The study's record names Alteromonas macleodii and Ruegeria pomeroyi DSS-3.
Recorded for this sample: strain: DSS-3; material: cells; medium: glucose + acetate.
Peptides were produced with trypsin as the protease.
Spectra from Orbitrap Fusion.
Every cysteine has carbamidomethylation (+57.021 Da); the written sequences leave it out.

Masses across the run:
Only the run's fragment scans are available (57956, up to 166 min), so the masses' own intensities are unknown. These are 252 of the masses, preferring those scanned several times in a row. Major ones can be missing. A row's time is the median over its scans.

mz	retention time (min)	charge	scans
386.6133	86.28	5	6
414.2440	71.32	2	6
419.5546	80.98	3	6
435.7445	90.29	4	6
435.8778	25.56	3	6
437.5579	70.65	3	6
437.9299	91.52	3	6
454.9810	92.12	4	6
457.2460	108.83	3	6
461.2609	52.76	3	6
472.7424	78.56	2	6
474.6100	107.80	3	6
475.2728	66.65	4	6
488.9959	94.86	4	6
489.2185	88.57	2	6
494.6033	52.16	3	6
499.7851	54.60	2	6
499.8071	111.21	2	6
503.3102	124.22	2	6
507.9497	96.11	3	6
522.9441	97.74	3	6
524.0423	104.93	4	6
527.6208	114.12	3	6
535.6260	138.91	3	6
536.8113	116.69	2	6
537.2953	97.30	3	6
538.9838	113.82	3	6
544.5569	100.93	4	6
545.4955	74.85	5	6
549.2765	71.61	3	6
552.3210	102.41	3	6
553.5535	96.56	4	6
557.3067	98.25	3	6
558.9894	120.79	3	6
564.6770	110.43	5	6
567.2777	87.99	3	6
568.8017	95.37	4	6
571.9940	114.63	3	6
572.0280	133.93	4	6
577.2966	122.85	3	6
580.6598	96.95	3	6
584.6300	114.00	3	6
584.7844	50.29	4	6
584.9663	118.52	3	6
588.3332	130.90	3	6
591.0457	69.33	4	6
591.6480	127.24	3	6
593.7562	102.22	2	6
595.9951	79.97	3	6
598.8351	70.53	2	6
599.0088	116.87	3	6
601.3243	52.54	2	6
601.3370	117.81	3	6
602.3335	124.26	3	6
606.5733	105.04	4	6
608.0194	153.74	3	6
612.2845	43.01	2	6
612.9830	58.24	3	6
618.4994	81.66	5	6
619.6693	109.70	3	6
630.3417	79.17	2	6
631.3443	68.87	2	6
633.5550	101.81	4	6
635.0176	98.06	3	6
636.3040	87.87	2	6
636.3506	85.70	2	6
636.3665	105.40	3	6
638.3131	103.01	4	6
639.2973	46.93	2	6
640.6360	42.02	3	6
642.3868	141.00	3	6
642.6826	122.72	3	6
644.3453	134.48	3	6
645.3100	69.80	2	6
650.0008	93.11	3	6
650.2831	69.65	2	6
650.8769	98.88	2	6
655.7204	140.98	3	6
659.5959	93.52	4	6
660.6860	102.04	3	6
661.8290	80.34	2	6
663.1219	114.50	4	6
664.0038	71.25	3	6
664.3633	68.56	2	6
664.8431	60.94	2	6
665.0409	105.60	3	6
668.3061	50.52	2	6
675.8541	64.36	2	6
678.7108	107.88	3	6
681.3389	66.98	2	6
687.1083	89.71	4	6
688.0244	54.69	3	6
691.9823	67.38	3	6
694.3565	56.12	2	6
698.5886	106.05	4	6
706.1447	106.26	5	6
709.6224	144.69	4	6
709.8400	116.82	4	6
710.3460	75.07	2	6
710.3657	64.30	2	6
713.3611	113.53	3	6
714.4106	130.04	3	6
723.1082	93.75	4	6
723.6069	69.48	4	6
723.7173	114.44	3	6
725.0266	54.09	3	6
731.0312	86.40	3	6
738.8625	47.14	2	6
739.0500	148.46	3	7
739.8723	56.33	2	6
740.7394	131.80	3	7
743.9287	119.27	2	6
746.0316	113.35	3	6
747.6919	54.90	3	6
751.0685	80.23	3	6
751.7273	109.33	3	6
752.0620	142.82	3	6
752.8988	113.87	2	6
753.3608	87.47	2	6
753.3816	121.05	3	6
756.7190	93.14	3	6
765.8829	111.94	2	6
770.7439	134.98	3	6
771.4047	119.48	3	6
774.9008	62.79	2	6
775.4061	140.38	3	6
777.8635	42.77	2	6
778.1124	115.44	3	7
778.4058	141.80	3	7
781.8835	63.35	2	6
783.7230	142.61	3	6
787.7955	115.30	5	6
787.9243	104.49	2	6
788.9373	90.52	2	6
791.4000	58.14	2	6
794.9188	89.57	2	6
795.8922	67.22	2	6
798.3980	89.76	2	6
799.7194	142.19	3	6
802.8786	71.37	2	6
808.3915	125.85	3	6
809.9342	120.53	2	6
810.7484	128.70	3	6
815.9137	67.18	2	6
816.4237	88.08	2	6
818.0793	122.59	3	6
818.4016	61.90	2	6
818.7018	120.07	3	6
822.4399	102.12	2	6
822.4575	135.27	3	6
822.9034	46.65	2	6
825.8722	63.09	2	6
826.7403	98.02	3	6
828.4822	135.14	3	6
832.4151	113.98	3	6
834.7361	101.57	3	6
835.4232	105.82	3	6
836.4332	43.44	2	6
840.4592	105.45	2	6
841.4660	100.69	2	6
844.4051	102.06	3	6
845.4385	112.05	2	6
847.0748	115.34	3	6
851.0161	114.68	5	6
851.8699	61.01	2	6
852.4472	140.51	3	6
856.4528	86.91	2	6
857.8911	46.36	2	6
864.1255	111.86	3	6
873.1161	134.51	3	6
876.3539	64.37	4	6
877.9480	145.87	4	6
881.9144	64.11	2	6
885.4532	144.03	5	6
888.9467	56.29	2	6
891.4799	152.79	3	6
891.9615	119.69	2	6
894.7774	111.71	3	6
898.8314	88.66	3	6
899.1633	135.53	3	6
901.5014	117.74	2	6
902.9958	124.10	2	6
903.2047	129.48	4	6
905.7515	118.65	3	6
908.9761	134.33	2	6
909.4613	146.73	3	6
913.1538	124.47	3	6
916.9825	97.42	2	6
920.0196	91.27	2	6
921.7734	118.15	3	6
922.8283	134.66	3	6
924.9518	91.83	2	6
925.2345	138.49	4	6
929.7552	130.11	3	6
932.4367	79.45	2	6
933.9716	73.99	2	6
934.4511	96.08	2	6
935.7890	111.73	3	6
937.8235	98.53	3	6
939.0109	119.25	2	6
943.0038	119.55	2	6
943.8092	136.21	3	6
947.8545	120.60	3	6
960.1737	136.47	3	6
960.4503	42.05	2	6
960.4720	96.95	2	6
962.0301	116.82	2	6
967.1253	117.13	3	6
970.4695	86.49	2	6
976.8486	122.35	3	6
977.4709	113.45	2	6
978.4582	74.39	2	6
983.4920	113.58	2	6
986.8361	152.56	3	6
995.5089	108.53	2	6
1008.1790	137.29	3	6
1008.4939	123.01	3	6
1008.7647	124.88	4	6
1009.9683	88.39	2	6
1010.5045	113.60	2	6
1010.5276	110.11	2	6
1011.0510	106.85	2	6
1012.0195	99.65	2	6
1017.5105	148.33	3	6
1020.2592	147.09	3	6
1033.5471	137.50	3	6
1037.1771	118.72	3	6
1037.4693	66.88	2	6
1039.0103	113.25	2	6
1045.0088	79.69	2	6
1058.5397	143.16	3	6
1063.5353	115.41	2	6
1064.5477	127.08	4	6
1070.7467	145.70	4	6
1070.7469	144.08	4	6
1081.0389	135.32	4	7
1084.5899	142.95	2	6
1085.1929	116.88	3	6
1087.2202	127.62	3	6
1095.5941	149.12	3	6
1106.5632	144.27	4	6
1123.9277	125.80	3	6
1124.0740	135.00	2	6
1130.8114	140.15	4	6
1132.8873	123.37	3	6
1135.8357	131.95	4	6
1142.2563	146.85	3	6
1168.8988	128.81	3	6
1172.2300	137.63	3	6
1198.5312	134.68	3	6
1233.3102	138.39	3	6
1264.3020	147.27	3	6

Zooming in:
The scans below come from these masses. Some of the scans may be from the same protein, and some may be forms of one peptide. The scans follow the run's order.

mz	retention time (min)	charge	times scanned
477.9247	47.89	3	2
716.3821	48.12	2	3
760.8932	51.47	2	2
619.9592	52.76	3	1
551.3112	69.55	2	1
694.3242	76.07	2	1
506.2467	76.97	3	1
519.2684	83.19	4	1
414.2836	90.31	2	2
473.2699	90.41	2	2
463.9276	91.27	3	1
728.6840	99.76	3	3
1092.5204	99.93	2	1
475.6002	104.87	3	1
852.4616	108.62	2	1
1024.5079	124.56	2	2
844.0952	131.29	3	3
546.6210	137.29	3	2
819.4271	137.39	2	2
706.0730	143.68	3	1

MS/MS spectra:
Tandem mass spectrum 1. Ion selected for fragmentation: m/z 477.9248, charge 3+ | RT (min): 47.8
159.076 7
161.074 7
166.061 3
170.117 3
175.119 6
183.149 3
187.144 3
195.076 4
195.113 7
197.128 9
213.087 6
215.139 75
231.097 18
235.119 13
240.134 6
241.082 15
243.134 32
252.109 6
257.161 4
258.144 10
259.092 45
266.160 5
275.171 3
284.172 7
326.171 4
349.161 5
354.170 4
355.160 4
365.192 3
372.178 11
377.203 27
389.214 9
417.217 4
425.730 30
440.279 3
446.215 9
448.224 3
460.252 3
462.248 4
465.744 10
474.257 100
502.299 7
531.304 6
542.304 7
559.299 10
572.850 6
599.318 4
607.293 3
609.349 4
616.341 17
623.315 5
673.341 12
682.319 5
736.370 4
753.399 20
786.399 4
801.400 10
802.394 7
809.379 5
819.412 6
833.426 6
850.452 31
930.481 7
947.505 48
Assignments: 275.171 = y2, 389.214 = y3, 195.113 = y3²⁺, 502.299 = y4, 616.341 = y5, 753.399 = y6, 377.203 = y6²⁺, 850.452 = y7, 425.730 = y7²⁺, 947.505 = y8, 474.257 = y8²⁺, 243.134 = b2, 372.178 = b3, 257.161 = y2-H2O, 258.144 = y2-NH3, 599.318 = y5-NH3, 736.370 = y6-NH3, 833.426 = y7-NH3, 417.217 = y7-NH3²⁺, 354.170 = b3-H2O, 215.139 = a2, 231.097 = int(EE-CO), 235.119 = int(PH), 241.082 = int(EE-H2O), 252.109 = int(HN), 259.092 = int(EE), 349.161 = int(PHN), 365.192 = int(HNI), 446.215 = int(PPHN), 462.248 = int(PHNI), 559.299 = int(PPHNI), 673.341 = int(PPHNIN)
Top hit: IEEIPPHNINQK - high
Protein: Aspartokinase (SPO3035, Q5LP17)

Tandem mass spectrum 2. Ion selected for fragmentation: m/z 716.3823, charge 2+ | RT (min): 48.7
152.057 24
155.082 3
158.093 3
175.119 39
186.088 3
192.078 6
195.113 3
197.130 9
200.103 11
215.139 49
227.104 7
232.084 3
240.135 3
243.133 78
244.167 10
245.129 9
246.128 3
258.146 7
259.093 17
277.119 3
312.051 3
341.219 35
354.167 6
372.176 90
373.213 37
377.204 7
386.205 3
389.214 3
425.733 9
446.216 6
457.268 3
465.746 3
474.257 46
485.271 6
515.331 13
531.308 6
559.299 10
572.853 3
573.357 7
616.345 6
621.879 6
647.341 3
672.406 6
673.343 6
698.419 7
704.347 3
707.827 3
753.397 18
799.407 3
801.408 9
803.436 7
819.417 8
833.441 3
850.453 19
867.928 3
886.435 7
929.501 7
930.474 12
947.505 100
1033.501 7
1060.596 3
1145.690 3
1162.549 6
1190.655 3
Same neutral mass as scan 1, in a different charge state. The peaks in common include scan 1's y3, y5, y6, y6²⁺, y7, y7²⁺, y8 and y8²⁺.
Assignments: 389.214 = y3, 616.345 = y5, 753.397 = y6, 377.204 = y6²⁺, 850.453 = y7, 425.733 = y7²⁺, 947.505 = y8, 474.257 = y8²⁺, 1060.596 = y9, 243.133 = b2, 372.176 = b3, 930.474 = b8, 465.746 = b8²⁺, 258.146 = y2-NH3, 485.271 = y4-NH3, 833.441 = y7-NH3, 354.167 = b3-H2O, 215.139 = a2, 195.113 = int(PP), 259.093 = int(EE), 446.216 = int(PPHN), 559.299 = int(PPHNI), 673.343 = int(PPHNIN), 704.347 = int(PHNINQ)
Top hit: IEEIPPHNINQK - high
Protein: Aspartokinase (SPO3035, Q5LP17)

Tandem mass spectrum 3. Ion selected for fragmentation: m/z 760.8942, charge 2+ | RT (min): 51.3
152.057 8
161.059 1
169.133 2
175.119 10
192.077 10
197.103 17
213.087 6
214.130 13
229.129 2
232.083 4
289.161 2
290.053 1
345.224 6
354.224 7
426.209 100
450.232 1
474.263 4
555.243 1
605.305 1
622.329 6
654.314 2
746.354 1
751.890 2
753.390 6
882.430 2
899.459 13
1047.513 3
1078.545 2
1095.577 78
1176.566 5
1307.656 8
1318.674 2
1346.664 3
Assignments: 175.119 = y1, 345.224 = y3, 474.263 = y4, 899.459 = y9, 450.232 = y9²⁺, 1095.577 = y11, 1307.656 = y13, 214.130 = b2, 426.209 = b4, 622.329 = b6, 1047.513 = b11, 1176.566 = b12, 1346.664 = b14, 229.129 = y2-NH3, 882.430 = y9-NH3, 1078.545 = y11-NH3, 197.103 = b2-NH3, 605.305 = b6-NH3, 1318.674 = a14, 751.890 = precursor-H2O²⁺, 213.087 = int(PD), 555.243 = int(PAGAEE)
Top hit: GRPDPVPAGAEEVAR - fairly high
Protein: Oligopeptide/dipeptide uptake family ABC transporter, ATP-binding protein (yejF, Q5LMM9)

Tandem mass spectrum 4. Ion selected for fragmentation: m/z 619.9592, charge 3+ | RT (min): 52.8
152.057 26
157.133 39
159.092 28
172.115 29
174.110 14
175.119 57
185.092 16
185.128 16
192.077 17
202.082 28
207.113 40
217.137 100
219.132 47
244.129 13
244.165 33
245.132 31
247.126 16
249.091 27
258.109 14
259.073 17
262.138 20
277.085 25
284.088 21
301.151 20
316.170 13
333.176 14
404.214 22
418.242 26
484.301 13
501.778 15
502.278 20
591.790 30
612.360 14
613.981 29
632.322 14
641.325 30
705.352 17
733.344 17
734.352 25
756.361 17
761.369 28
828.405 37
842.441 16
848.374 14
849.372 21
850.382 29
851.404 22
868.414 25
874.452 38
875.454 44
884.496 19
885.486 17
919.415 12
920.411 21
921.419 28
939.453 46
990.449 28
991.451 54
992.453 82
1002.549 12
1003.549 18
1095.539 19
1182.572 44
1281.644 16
Assignments: 705.352 = y6, 868.414 = y7, 939.453 = y8, 1095.539 = y10, 1182.572 = y11, 591.790 = y11²⁺, 1281.644 = y12, 641.325 = y12²⁺, 277.085 = b2, 919.415 = b9, 990.449 = b10, 301.151 = y5-NH3²⁺, 632.322 = y12-H2O²⁺, 259.073 = b2-H2O, 249.091 = a2, 244.129 = int(VSG)
Top hit: M[Oxidation]ESNVVSGVAYSRDEAK - fairly high
Protein: Aspartokinase (SPO3035, Q5LP17)

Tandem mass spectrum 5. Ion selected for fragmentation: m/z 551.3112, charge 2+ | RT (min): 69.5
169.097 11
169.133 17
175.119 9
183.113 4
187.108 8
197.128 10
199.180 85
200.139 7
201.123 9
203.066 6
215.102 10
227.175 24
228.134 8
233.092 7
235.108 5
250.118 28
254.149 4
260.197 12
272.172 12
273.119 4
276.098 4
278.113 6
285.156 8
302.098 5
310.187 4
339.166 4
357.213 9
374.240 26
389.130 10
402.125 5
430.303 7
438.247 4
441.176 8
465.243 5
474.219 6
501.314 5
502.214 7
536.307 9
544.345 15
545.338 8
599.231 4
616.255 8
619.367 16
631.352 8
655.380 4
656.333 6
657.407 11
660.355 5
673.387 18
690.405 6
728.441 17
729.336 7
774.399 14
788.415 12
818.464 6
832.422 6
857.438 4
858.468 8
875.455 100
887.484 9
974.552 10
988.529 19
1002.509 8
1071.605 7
Assignments: 260.197 = y2, 374.240 = y3, 544.345 = y5, 673.387 = y6, 788.415 = y7, 988.529 = y9, 227.175 = b2, 357.213 = y3-NH3, 655.380 = y6-H2O, 857.438 = y8-H2O, 199.180 = a2, 183.113 = int(LS-H2O), 200.139 = int(IN-CO), 201.123 = int(LS), 203.066 = int(SD), 228.134 = int(IN), 285.156 = int(GIN), 302.098 = int(DEG), 389.130 = int(SDEG)
Top hit: ILSDEGINIK - high
Protein: Aspartokinase (SPO3035, Q5LP17)
Apparently also in the isolation window: NYYAAPVGGAAPHIPR (3+, m/z 551.96): 175.119 = y1, 272.172 = y2, 278.113 = b2, 441.176 = b3, 619.367 = y5, 690.405 = y6, 818.464 = y8, 974.552 = y10, 1071.605 = y11

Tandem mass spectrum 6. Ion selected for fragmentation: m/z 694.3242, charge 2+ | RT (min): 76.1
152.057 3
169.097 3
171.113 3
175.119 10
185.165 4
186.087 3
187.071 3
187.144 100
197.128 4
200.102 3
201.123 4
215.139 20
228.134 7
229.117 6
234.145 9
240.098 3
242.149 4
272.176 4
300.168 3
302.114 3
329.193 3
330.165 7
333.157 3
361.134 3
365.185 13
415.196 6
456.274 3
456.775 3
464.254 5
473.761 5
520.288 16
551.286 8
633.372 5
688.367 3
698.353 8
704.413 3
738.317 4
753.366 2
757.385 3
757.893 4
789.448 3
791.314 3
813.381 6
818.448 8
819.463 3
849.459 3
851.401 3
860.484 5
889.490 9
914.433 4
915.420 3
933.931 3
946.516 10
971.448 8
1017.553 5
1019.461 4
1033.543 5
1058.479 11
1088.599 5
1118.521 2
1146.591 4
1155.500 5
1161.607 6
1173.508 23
Assignments: 234.145 = y2, 365.185 = y3, 464.254 = y4, 551.286 = y5, 698.353 = y6, 813.381 = y7, 914.433 = y8, 971.448 = y9, 1058.479 = y10, 1173.508 = y11, 215.139 = b2, 330.165 = b3, 1155.500 = y11-H2O, 197.128 = b2-H2O, 187.144 = a2, 201.123 = int(LD-CO), 229.117 = int(LD), 361.134 = int(DSGT)
Top hit: TLDSGTDFSVMSK - high
Protein: Cytochrome P450 family protein (SPO1898, Q5LS71)
Apparently also in the isolation window: VQQSPPIFYPGR (2+, m/z 694.87): 175.119 = y1, 228.134 = b2, 329.193 = y3, 849.459 = y7, 946.516 = y8, 1033.543 = y9, 1161.607 = y10

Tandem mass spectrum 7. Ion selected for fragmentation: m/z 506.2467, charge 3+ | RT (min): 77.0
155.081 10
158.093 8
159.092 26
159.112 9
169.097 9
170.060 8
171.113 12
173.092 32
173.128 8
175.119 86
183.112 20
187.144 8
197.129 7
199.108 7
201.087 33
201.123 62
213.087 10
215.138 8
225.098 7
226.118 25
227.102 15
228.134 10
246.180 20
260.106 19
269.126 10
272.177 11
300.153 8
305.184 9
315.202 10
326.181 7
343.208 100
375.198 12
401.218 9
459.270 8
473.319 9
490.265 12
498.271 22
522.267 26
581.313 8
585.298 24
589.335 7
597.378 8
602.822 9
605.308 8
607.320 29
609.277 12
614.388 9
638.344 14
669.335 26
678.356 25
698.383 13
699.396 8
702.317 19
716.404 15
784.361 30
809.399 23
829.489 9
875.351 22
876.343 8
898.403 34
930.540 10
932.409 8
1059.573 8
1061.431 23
Assignments: 175.119 = y1, 343.208 = y3, 605.308 = y5, 932.409 = y8, 609.277 = y10²⁺, 702.317 = y11²⁺, 158.093 = y1-NH3, 326.181 = y3-NH3, 272.177 = a2, 401.218 = a3, 159.092 = imm. W
Top hit: LWERPDDFDPAR - fairly high
Protein: Cytochrome P450 family protein (SPO1898, Q5LS71)

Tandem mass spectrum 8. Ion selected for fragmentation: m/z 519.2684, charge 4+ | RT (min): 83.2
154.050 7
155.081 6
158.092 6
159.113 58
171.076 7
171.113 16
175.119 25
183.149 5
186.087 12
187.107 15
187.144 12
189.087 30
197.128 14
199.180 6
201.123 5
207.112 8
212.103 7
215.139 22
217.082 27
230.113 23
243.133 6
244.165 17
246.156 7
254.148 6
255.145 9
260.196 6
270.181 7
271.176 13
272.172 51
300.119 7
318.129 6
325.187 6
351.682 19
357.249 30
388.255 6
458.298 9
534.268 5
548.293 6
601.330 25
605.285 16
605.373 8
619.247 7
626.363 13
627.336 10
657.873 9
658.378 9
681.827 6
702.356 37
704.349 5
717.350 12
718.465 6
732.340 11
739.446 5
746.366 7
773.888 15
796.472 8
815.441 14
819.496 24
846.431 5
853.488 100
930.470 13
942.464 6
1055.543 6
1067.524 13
Assignments: 175.119 = y1, 272.172 = y2, 702.356 = y6, 351.682 = y6²⁺, 815.441 = y7, 930.470 = y8, 1067.524 = y9, 534.268 = y9²⁺, 681.827 = y12²⁺, 717.350 = y13²⁺, 773.888 = y14²⁺, 186.087 = b3, 255.145 = y2-NH3, 158.092 = a3, 212.103 = int(ASA-H2O), 230.113 = int(ASA)
Top hit: GAGITQLASAHHDLPGFEPR - high
Protein: Endonuclease/exonuclease/phosphatase family protein (SPO2482, Q5LQK7)
Apparently also in the isolation window: SETLFTPLK (2+, m/z 518.29): 217.082 = b2, 260.196 = y2, 318.129 = b3, 357.249 = y3, 458.298 = y4, 819.496 = y7

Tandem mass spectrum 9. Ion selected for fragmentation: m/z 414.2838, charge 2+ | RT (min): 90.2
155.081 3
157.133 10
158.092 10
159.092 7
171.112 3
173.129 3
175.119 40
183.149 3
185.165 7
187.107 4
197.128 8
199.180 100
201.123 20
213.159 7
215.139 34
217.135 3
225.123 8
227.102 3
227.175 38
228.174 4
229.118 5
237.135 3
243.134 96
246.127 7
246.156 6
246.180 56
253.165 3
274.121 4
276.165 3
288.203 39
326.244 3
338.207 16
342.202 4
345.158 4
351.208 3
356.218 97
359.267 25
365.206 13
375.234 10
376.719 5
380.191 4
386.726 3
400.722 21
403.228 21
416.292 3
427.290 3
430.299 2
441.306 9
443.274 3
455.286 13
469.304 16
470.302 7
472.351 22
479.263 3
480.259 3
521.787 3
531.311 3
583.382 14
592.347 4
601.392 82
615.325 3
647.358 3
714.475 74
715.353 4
Assignments: 246.180 = y2, 359.267 = y3, 472.351 = y4, 601.392 = y5, 714.475 = y6, 227.175 = b2, 356.218 = b3, 469.304 = b4, 583.382 = y5-H2O, 338.207 = b3-H2O, 199.180 = a2, 441.306 = a4, 185.165 = int(LV-CO), 213.159 = int(LV), 215.139 = int(LE-CO), 225.123 = int(LE-H2O), 243.134 = int(LE), 326.244 = int(LLV), 455.286 = int(ELLV)
Top hit: ILELLVK - high
Protein: Oligopeptide/dipeptide uptake family ABC transporter, ATP-binding protein (yejF, Q5LMM9)

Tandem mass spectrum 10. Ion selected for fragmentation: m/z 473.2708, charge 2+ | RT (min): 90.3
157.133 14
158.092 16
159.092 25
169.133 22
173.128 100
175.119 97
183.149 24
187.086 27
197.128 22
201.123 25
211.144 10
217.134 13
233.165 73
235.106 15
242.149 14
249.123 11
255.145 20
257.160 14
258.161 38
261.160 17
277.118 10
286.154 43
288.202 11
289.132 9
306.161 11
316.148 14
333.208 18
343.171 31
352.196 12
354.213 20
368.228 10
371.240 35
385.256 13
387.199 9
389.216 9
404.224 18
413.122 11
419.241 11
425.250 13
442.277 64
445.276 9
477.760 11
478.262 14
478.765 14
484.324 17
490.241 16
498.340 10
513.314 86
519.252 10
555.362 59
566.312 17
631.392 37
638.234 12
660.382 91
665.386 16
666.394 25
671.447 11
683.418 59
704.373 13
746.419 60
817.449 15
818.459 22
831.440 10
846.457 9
Assignments: 175.119 = y1, 513.314 = y4, 257.160 = y4²⁺, 660.382 = y5, 846.457 = y6, 286.154 = b2, 158.092 = y1-NH3, 258.161 = a2, 159.092 = imm. W
Top hit: VWFPIQR - high
Protein: Oligopeptide/dipeptide uptake family ABC transporter, ATP-binding protein (yejF, Q5LMM9)

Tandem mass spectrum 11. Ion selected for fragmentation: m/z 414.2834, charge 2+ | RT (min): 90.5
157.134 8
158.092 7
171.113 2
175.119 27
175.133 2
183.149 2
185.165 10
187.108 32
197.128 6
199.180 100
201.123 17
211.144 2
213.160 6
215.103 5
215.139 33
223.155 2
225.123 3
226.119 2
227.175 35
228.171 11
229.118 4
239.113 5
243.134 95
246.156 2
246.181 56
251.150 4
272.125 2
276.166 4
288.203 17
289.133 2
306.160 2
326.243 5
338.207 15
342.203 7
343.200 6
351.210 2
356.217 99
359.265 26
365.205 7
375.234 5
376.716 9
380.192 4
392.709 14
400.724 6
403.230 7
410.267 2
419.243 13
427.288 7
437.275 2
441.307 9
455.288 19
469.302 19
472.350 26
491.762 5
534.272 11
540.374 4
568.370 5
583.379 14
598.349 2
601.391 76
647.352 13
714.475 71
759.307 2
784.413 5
The same precursor as scan 9 and at about the same time. Shared peaks include that scan's b2, b3, b4, y2, y3, y4, y5 and y6.
Assignments: 246.181 = y2, 359.265 = y3, 472.350 = y4, 601.391 = y5, 714.475 = y6, 227.175 = b2, 356.217 = b3, 469.302 = b4, 228.171 = y2-H2O, 583.379 = y5-H2O, 338.207 = b3-H2O, 199.180 = a2, 441.307 = a4, 185.165 = int(LV-CO), 213.160 = int(LV), 215.139 = int(LE-CO), 225.123 = int(LE-H2O), 243.134 = int(LE), 326.243 = int(LLV), 455.288 = int(ELLV)
Top hit: ILELLVK - high
Protein: Oligopeptide/dipeptide uptake family ABC transporter, ATP-binding protein (yejF, Q5LMM9)
Apparently also in the isolation window: DVVKDLPTHLDLMR (4+, m/z 413.73): 175.119 = y1, 215.103 = b2, 306.160 = y2, 419.243 = y3, 534.272 = y4, 647.352 = y5, 784.413 = y6

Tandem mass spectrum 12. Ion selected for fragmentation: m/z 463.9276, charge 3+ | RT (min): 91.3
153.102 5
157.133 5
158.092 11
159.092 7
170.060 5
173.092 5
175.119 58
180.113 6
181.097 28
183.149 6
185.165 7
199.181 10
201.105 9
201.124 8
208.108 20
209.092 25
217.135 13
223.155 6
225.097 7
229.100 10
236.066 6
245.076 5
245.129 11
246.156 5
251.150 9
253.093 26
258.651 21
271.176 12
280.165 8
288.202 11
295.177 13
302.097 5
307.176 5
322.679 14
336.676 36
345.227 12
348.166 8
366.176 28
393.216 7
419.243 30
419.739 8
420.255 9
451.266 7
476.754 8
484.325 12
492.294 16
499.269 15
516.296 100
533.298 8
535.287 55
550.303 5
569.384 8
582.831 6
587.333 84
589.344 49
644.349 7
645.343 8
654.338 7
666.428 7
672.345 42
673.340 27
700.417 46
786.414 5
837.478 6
Assignments: 175.119 = y1, 288.202 = y2, 419.243 = y3, 516.296 = y4, 258.651 = y4²⁺, 587.333 = y5, 700.417 = y6, 837.478 = y7, 476.754 = y8²⁺, 533.298 = y9²⁺, 582.831 = y10²⁺, 158.092 = y1-NH3, 271.176 = y2-NH3, 499.269 = y4-NH3, 208.108 = b2-H2O, 209.092 = b2-NH3, 307.176 = b3-H2O, 535.287 = b5-H2O, 672.345 = b6-H2O, 336.676 = b6-H2O²⁺, 786.414 = b7-NH3, 393.216 = b7-H2O²⁺, 201.105 = int(PM-CO), 223.155 = int(HL-CO), 225.097 = int(DH-CO), 229.100 = int(PM), 251.150 = int(HL), 253.093 = int(DH), 366.176 = int(LDH)
Top hit: QPVLDHLAPMLR - high
Protein: Endonuclease/exonuclease/phosphatase family protein (SPO2482, Q5LQK7)

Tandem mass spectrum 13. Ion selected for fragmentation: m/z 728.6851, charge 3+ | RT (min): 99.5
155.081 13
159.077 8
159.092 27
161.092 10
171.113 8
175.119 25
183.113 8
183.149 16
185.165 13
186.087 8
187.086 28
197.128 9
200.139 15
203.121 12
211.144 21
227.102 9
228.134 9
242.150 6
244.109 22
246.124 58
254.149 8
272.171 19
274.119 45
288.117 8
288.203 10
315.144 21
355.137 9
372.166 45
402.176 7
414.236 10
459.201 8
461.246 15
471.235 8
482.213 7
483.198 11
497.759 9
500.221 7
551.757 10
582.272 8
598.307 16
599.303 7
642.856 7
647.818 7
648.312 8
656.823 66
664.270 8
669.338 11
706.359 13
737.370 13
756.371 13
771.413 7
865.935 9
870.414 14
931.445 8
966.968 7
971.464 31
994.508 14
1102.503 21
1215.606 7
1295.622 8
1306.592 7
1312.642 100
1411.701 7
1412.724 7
Assignments: 175.119 = y1, 461.246 = y4, 598.307 = y5, 669.338 = y6, 756.371 = y7, 870.414 = y8, 971.464 = y9, 1102.503 = y10, 551.757 = y10²⁺, 1312.642 = y12, 656.823 = y12²⁺, 1411.701 = y13, 706.359 = y13²⁺, 274.119 = b2, 402.176 = b3, 459.201 = b4, 1295.622 = y12-NH3, 647.818 = y12-H2O²⁺, 648.312 = y12-NH3²⁺, 246.124 = a2, 159.077 = int(SA), 183.149 = int(PL-CO), 186.087 = int(QG), 197.128 = int(VP), 200.139 = int(QV-CO), 211.144 = int(PL), 228.134 = int(QV), 244.109 = int(GW), 315.144 = int(WQ), 372.166 = int(WQG), 471.235 = int(GWQV), 500.221 = int(QGWQ), 159.092 = imm. W
Top hit: SWQGWQVPLMTNSAHSQAR - high
Protein: Aspartokinase (SPO3035, Q5LP17)

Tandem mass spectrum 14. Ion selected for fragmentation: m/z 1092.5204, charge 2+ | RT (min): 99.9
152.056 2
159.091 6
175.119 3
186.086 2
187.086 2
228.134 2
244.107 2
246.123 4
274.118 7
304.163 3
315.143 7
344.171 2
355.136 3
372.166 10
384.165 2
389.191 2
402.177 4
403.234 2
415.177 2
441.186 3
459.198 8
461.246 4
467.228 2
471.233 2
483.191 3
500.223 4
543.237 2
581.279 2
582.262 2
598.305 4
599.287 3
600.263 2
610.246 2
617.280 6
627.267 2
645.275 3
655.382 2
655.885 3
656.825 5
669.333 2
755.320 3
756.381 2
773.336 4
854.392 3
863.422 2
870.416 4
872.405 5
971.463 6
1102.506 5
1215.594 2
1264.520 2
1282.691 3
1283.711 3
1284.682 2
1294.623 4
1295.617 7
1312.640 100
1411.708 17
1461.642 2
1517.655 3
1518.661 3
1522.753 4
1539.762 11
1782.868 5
Same neutral mass as scan 13, at another charge and at about the same time. Shared peaks include that scan's y4, y5, y8, y9, y10, y12, y12²⁺ and y13.
Assignments: 175.119 = y1, 461.246 = y4, 598.305 = y5, 870.416 = y8, 971.463 = y9, 1102.506 = y10, 1215.594 = y11, 1312.640 = y12, 656.825 = y12²⁺, 1411.708 = y13, 1539.762 = y14, 863.422 = y15²⁺, 1782.868 = y16, 274.118 = b2, 402.177 = b3, 459.198 = b4, 645.275 = b5, 773.336 = b6, 872.405 = b7, 581.279 = y5-NH3, 543.237 = y10-NH3²⁺, 599.287 = y11-H2O²⁺, 1294.623 = y12-H2O, 1295.617 = y12-NH3, 1522.753 = y14-NH3, 384.165 = b3-H2O, 441.186 = b4-H2O, 627.267 = b5-H2O, 755.320 = b6-H2O, 854.392 = b7-H2O, 246.123 = a2, 617.280 = a5, 186.086 = int(QG), 228.134 = int(QV), 244.107 = int(GW), 315.143 = int(WQ), 372.166 = int(WQG), 471.233 = int(GWQV), 500.223 = int(QGWQ), 159.091 = imm. W
Top hit: SWQGWQVPLMTNSAHSQAR - high
Protein: Aspartokinase (SPO3035, Q5LP17)

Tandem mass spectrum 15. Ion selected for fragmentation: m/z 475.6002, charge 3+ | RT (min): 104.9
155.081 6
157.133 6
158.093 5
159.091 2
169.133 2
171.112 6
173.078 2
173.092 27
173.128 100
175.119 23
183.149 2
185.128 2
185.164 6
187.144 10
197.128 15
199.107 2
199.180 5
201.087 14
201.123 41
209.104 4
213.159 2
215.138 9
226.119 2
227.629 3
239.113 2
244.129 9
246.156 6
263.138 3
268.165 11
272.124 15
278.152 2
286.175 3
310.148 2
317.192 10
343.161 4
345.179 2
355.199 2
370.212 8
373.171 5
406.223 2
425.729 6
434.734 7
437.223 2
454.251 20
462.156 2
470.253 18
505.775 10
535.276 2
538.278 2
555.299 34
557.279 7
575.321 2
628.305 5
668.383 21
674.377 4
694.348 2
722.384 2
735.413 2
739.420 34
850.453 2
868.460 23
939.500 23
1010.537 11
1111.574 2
Assignments: 175.119 = y1, 246.156 = y2, 317.192 = y3, 454.251 = y4, 227.629 = y4²⁺, 555.299 = y5, 278.152 = y5²⁺, 668.383 = y6, 739.420 = y7, 370.212 = y7²⁺, 868.460 = y8, 434.734 = y8²⁺, 939.500 = y9, 470.253 = y9²⁺, 1010.537 = y10, 505.775 = y10²⁺, 1111.574 = y11, 201.123 = b2, 158.093 = y1-NH3, 437.223 = y4-NH3, 538.278 = y5-NH3, 850.453 = y8-H2O, 425.729 = y8-H2O²⁺, 173.128 = a2, 155.081 = int(TA-H2O), 157.133 = int(AL-CO), 173.092 = int(TA), 185.128 = int(AL), 187.144 = int(IT-CO), 197.128 = int(IT-H2O), 201.087 = int(AE), 209.104 = int(HA), 215.138 = int(IT), 226.119 = int(TAA-H2O), 239.113 = int(TH), 244.129 = int(TAA), 268.165 = int(ITA-H2O), 272.124 = int(AAE), 286.175 = int(ITA), 310.148 = int(THA), 343.161 = int(AAEA), 373.171 = int(TAAE)
Top hit: SLITAAEALTHAAR - high
Protein: DinB family protein (SPO3281, Q5LND0)

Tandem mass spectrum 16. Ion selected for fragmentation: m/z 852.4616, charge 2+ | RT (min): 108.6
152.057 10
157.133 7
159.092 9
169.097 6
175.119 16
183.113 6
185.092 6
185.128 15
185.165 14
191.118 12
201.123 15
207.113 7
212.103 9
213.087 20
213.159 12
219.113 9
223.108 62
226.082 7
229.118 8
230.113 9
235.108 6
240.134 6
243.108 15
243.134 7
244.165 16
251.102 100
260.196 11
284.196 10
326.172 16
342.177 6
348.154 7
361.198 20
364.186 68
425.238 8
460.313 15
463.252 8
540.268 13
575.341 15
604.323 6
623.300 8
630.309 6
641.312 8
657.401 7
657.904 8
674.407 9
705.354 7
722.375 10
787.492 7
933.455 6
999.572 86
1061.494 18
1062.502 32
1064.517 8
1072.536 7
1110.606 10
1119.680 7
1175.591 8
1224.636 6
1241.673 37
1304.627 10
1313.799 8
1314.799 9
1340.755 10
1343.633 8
Assignments: 260.196 = y2, 460.313 = y4, 575.341 = y5, 674.407 = y6, 787.492 = y7, 999.572 = y9, 1241.673 = y11, 251.102 = b2, 364.186 = b3, 463.252 = b4, 705.354 = b6, 1110.606 = y10-NH3, 1224.636 = y11-NH3, 223.108 = a2, 183.113 = int(TV-H2O), 185.092 = int(PD-CO), 185.165 = int(LV-CO), 201.123 = int(TV), 213.087 = int(PD), 213.159 = int(LV), 229.118 = int(DL), 243.108 = int(NQ), 326.172 = int(PDL), 342.177 = int(VNQ), 425.238 = int(PDLV), 540.268 = int(PDLVD), 641.312 = int(PDLVDT)
Top hit: SYLVNQPDLVDTVLK - high
Protein: Cytochrome P450 family protein (SPO1898, Q5LS71)

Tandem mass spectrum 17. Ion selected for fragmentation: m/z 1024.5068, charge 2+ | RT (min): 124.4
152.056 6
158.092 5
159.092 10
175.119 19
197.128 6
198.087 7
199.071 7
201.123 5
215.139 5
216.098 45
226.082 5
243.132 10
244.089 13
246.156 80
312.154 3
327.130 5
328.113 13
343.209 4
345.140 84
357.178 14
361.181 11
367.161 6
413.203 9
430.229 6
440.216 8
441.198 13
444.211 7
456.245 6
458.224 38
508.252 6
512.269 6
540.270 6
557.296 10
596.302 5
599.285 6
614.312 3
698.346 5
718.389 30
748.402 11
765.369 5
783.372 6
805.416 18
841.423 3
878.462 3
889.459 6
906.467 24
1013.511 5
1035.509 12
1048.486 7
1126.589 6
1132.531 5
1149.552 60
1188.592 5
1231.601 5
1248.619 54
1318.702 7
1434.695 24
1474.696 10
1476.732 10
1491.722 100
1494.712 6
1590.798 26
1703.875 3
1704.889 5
Assignments: 175.119 = y1, 246.156 = y2, 361.181 = y3, 508.252 = y4, 718.389 = y6, 805.416 = y7, 906.467 = y8, 1035.509 = y9, 1149.552 = y10, 1248.619 = y11, 1434.695 = y12, 1491.722 = y13, 1590.798 = y14, 1703.875 = y15, 216.098 = b2, 345.140 = b3, 458.224 = b4, 557.296 = b5, 614.312 = b6, 1013.511 = b9, 158.092 = y1-NH3, 1132.531 = y10-NH3, 1231.601 = y11-NH3, 1474.696 = y13-NH3, 198.087 = b2-H2O, 199.071 = b2-NH3, 327.130 = b3-H2O, 328.113 = b3-NH3, 440.216 = b4-H2O, 441.198 = b4-NH3, 540.270 = b5-NH3, 596.302 = b6-H2O, 783.372 = b7-NH3, 430.229 = a4, 215.139 = int(EL-CO), 243.132 = int(EL), 357.178 = int(NEL), 444.211 = int(VNET), 456.245 = int(NELV), 159.092 = imm. W, 1704.889 = y15 isotope
Top hit: TNELVGWVNETSPLFDAR - high
Protein: Aspartokinase (SPO3035, Q5LP17)

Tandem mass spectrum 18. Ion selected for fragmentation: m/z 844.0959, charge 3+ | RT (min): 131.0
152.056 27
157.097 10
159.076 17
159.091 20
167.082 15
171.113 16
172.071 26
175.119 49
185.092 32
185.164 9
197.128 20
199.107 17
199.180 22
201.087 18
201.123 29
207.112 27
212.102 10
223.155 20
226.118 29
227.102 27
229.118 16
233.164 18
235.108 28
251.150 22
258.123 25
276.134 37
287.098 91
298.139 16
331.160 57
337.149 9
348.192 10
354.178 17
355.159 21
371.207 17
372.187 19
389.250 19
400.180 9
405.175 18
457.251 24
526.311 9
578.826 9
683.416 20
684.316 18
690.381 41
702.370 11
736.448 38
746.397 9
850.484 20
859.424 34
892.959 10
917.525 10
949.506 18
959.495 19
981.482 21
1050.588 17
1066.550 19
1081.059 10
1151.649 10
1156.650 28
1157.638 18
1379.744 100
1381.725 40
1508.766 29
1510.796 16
Assignments: 175.119 = y1, 389.250 = y3, 526.311 = y4, 736.448 = y6, 850.484 = y7, 1050.588 = y9, 1151.649 = y10, 1379.744 = y12, 690.381 = y12²⁺, 1508.766 = y13, 172.071 = b2, 287.098 = b3, 400.180 = b4, 746.397 = y13-NH3²⁺, 372.187 = a4, 337.149 = int(QEP-H2O), 348.192 = int(ISF), 355.159 = int(QEP), 405.175 = int(FQE)
Top hit: GNDISFIFQEPMTSLNPLHTIR - high
Protein: Oligopeptide/dipeptide uptake family ABC transporter, ATP-binding protein (yejF, Q5LMM9)

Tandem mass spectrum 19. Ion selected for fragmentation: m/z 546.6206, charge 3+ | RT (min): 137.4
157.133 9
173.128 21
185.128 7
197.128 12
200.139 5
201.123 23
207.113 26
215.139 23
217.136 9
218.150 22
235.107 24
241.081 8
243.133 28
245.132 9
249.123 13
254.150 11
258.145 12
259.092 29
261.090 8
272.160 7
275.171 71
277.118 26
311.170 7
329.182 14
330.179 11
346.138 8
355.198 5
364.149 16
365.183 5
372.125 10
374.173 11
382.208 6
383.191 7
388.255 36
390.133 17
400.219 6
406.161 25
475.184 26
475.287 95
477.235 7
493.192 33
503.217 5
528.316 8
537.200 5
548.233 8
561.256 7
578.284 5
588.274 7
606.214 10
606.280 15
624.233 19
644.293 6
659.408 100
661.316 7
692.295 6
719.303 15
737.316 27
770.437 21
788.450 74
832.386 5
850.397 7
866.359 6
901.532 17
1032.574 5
Assignments: 218.150 = y2, 275.171 = y3, 388.255 = y4, 475.287 = y5, 659.408 = y7, 788.450 = y8, 901.532 = y9, 1032.574 = y10, 201.123 = b2, 477.235 = b4, 606.280 = b5, 737.316 = b6, 850.397 = b7, 200.139 = y2-H2O, 258.145 = y3-NH3, 528.316 = y6-H2O, 770.437 = y8-H2O, 330.179 = b3-H2O, 719.303 = b6-H2O, 832.386 = b7-H2O, 173.128 = a2, 578.284 = a5, 157.133 = int(LA-CO), 185.128 = int(LA), 207.113 = int(SF-CO), 215.139 = int(LE-CO), 217.136 = int(ML-CO), 235.107 = int(SF), 241.081 = int(EE-H2O), 243.133 = int(LE), 245.132 = int(ML), 249.123 = int(FE-CO), 254.150 = int(LAS-H2O), 259.092 = int(EE), 261.090 = int(EM), 272.160 = int(LAS), 277.118 = int(FE), 329.182 = int(ASLG), 346.138 = int(SFE-H2O), 364.149 = int(SFE), 374.173 = int(EML), 390.133 = int(EEM), 406.161 = int(FEE), 493.192 = int(SFEE), 503.217 = int(EEML), 537.200 = int(FEEM)
Top hit: ISFEEMLELASLGAK - high
Protein: Aspartokinase (SPO3035, Q5LP17)

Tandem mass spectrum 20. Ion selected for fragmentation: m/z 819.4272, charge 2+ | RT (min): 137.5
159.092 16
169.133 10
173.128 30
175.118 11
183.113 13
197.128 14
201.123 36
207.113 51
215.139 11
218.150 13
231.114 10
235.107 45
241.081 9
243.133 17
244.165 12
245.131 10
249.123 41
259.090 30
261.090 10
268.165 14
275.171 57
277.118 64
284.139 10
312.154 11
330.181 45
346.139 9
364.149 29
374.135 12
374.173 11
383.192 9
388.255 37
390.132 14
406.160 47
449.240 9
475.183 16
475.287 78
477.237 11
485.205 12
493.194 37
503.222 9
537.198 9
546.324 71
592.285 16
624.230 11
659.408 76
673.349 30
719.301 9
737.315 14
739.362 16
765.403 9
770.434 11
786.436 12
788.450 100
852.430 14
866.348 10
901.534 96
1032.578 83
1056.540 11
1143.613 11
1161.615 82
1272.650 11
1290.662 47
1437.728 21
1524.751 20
Same neutral mass as scan 19, at another charge and at about the same time. The peaks in common include scan 19's y2, y3, y4, y5, y7, y8, y9 and y10.
Assignments: 218.150 = y2, 275.171 = y3, 388.255 = y4, 475.287 = y5, 546.324 = y6, 659.408 = y7, 788.450 = y8, 901.534 = y9, 1032.578 = y10, 1161.615 = y11, 1290.662 = y12, 1437.728 = y13, 1524.751 = y14, 201.123 = b2, 477.237 = b4, 737.315 = b6, 770.434 = y8-H2O, 1143.613 = y11-H2O, 1272.650 = y12-H2O, 183.113 = b2-H2O, 330.181 = b3-H2O, 719.301 = b6-H2O, 173.128 = a2, 449.240 = a4, 207.113 = int(SF-CO), 215.139 = int(LE-CO), 235.107 = int(SF), 241.081 = int(EE-H2O), 243.133 = int(LE), 245.131 = int(ML), 249.123 = int(FE-CO), 259.090 = int(EE), 261.090 = int(EM), 277.118 = int(FE), 346.139 = int(SFE-H2O), 364.149 = int(SFE), 374.173 = int(EML), 390.132 = int(EEM), 406.160 = int(FEE), 493.194 = int(SFEE), 537.198 = int(FEEM)
Top hit: ISFEEMLELASLGAK - high
Protein: Aspartokinase (SPO3035, Q5LP17)

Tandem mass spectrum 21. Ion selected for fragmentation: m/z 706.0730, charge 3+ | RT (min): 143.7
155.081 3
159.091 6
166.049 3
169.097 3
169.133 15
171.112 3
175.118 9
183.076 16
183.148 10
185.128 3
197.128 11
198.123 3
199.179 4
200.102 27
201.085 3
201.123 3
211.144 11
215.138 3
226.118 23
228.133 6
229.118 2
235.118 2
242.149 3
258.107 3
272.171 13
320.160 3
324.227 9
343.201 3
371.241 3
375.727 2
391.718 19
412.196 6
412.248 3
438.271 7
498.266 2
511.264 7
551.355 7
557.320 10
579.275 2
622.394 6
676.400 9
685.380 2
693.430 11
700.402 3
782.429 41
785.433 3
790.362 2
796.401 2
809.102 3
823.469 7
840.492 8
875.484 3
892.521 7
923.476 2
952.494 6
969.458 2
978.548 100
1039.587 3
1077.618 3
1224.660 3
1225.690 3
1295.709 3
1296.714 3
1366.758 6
Assignments: 175.118 = y1, 272.171 = y2, 371.241 = y3, 557.320 = y4, 685.380 = y5, 782.429 = y6, 391.718 = y6²⁺, 978.548 = y8, 1077.618 = y9, 1366.758 = y12, 200.102 = b2, 892.521 = b9, 1039.587 = b10, 183.076 = b2-NH3, 700.402 = precursor-NH3³⁺, 169.133 = int(VP-CO), 183.148 = int(PL-CO), 185.128 = int(LA), 197.128 = int(VP), 198.123 = int(QP-CO), 211.144 = int(PL), 226.118 = int(QP), 228.133 = int(LN), 324.227 = int(PLL), 412.196 = int(PQW), 438.271 = int(PLLN), 511.264 = int(VPQW), 551.355 = int(PLLNL), 622.394 = int(PLLNLA), 159.091 = imm. W
Top hit: AQPLLNLAAFVPVPQWVPR - high
Protein: Cytochrome P450 family protein (SPO1898, Q5LS71)

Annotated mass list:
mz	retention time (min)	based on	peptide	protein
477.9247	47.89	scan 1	IEEIPPHNINQK	Aspartokinase (Q5LP17)
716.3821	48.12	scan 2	IEEIPPHNINQK	Aspartokinase (Q5LP17)
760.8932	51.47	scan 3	GRPDPVPAGAEEVAR	yejF
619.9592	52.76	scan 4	M[Oxidation]ESNVVSGVAYSRDEAK	Aspartokinase (Q5LP17)
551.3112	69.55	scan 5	ILSDEGINIK	Aspartokinase (Q5LP17)
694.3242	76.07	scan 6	TLDSGTDFSVMSK	Cytochrome P450 family protein (Q5LS71)
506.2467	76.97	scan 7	LWERPDDFDPAR	Cytochrome P450 family protein (Q5LS71)
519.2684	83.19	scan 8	GAGITQLASAHHDLPGFEPR	Endonuclease/exonuclease/phosphatase family protein (Q5LQK7)
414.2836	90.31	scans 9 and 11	ILELLVK	yejF
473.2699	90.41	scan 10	VWFPIQR	yejF
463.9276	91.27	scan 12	QPVLDHLAPMLR	Endonuclease/exonuclease/phosphatase family protein (Q5LQK7)
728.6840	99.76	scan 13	SWQGWQVPLMTNSAHSQAR	Aspartokinase (Q5LP17)
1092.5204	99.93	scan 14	SWQGWQVPLMTNSAHSQAR	Aspartokinase (Q5LP17)
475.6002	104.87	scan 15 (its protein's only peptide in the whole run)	SLITAAEALTHAAR	DinB family protein (Q5LND0) (rests on one peptide)
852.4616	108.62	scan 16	SYLVNQPDLVDTVLK	Cytochrome P450 family protein (Q5LS71)
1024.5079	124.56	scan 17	TNELVGWVNETSPLFDAR	Aspartokinase (Q5LP17)
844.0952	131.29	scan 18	GNDISFIFQEPMTSLNPLHTIR	yejF
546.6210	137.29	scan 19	ISFEEMLELASLGAK	Aspartokinase (Q5LP17)
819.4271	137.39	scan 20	ISFEEMLELASLGAK	Aspartokinase (Q5LP17)
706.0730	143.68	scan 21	AQPLLNLAAFVPVPQWVPR	Cytochrome P450 family protein (Q5LS71)

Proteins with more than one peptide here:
- Scans 1, 2, 4, 5, 13, 14, 17, 19 and 20: 6 peptides of Aspartokinase (SPO3035, Q5LP17). These scans cover residues 47-64, 94-124, 196-210, 251-267 and 368-377 of its 412 residues.
- Scans 3, 9, 10, 11 and 18: 4 peptides of Oligopeptide/dipeptide uptake family ABC transporter, ATP-binding protein (yejF, Q5LMM9). These scans cover residues 88-109, 131-137, 260-274 and 280-286 of its 526 residues.
- Scans 6, 7, 16 and 21: 4 peptides of Cytochrome P450 family protein (SPO1898, Q5LS71). These scans cover residues 49-63, 178-196, 296-308 and 363-374 of its 450 residues.
- Scans 8 and 12: 2 peptides of Endonuclease/exonuclease/phosphatase family protein (SPO2482, Q5LQK7). These scans cover residues 88-107 and 166-177 of its 233 residues.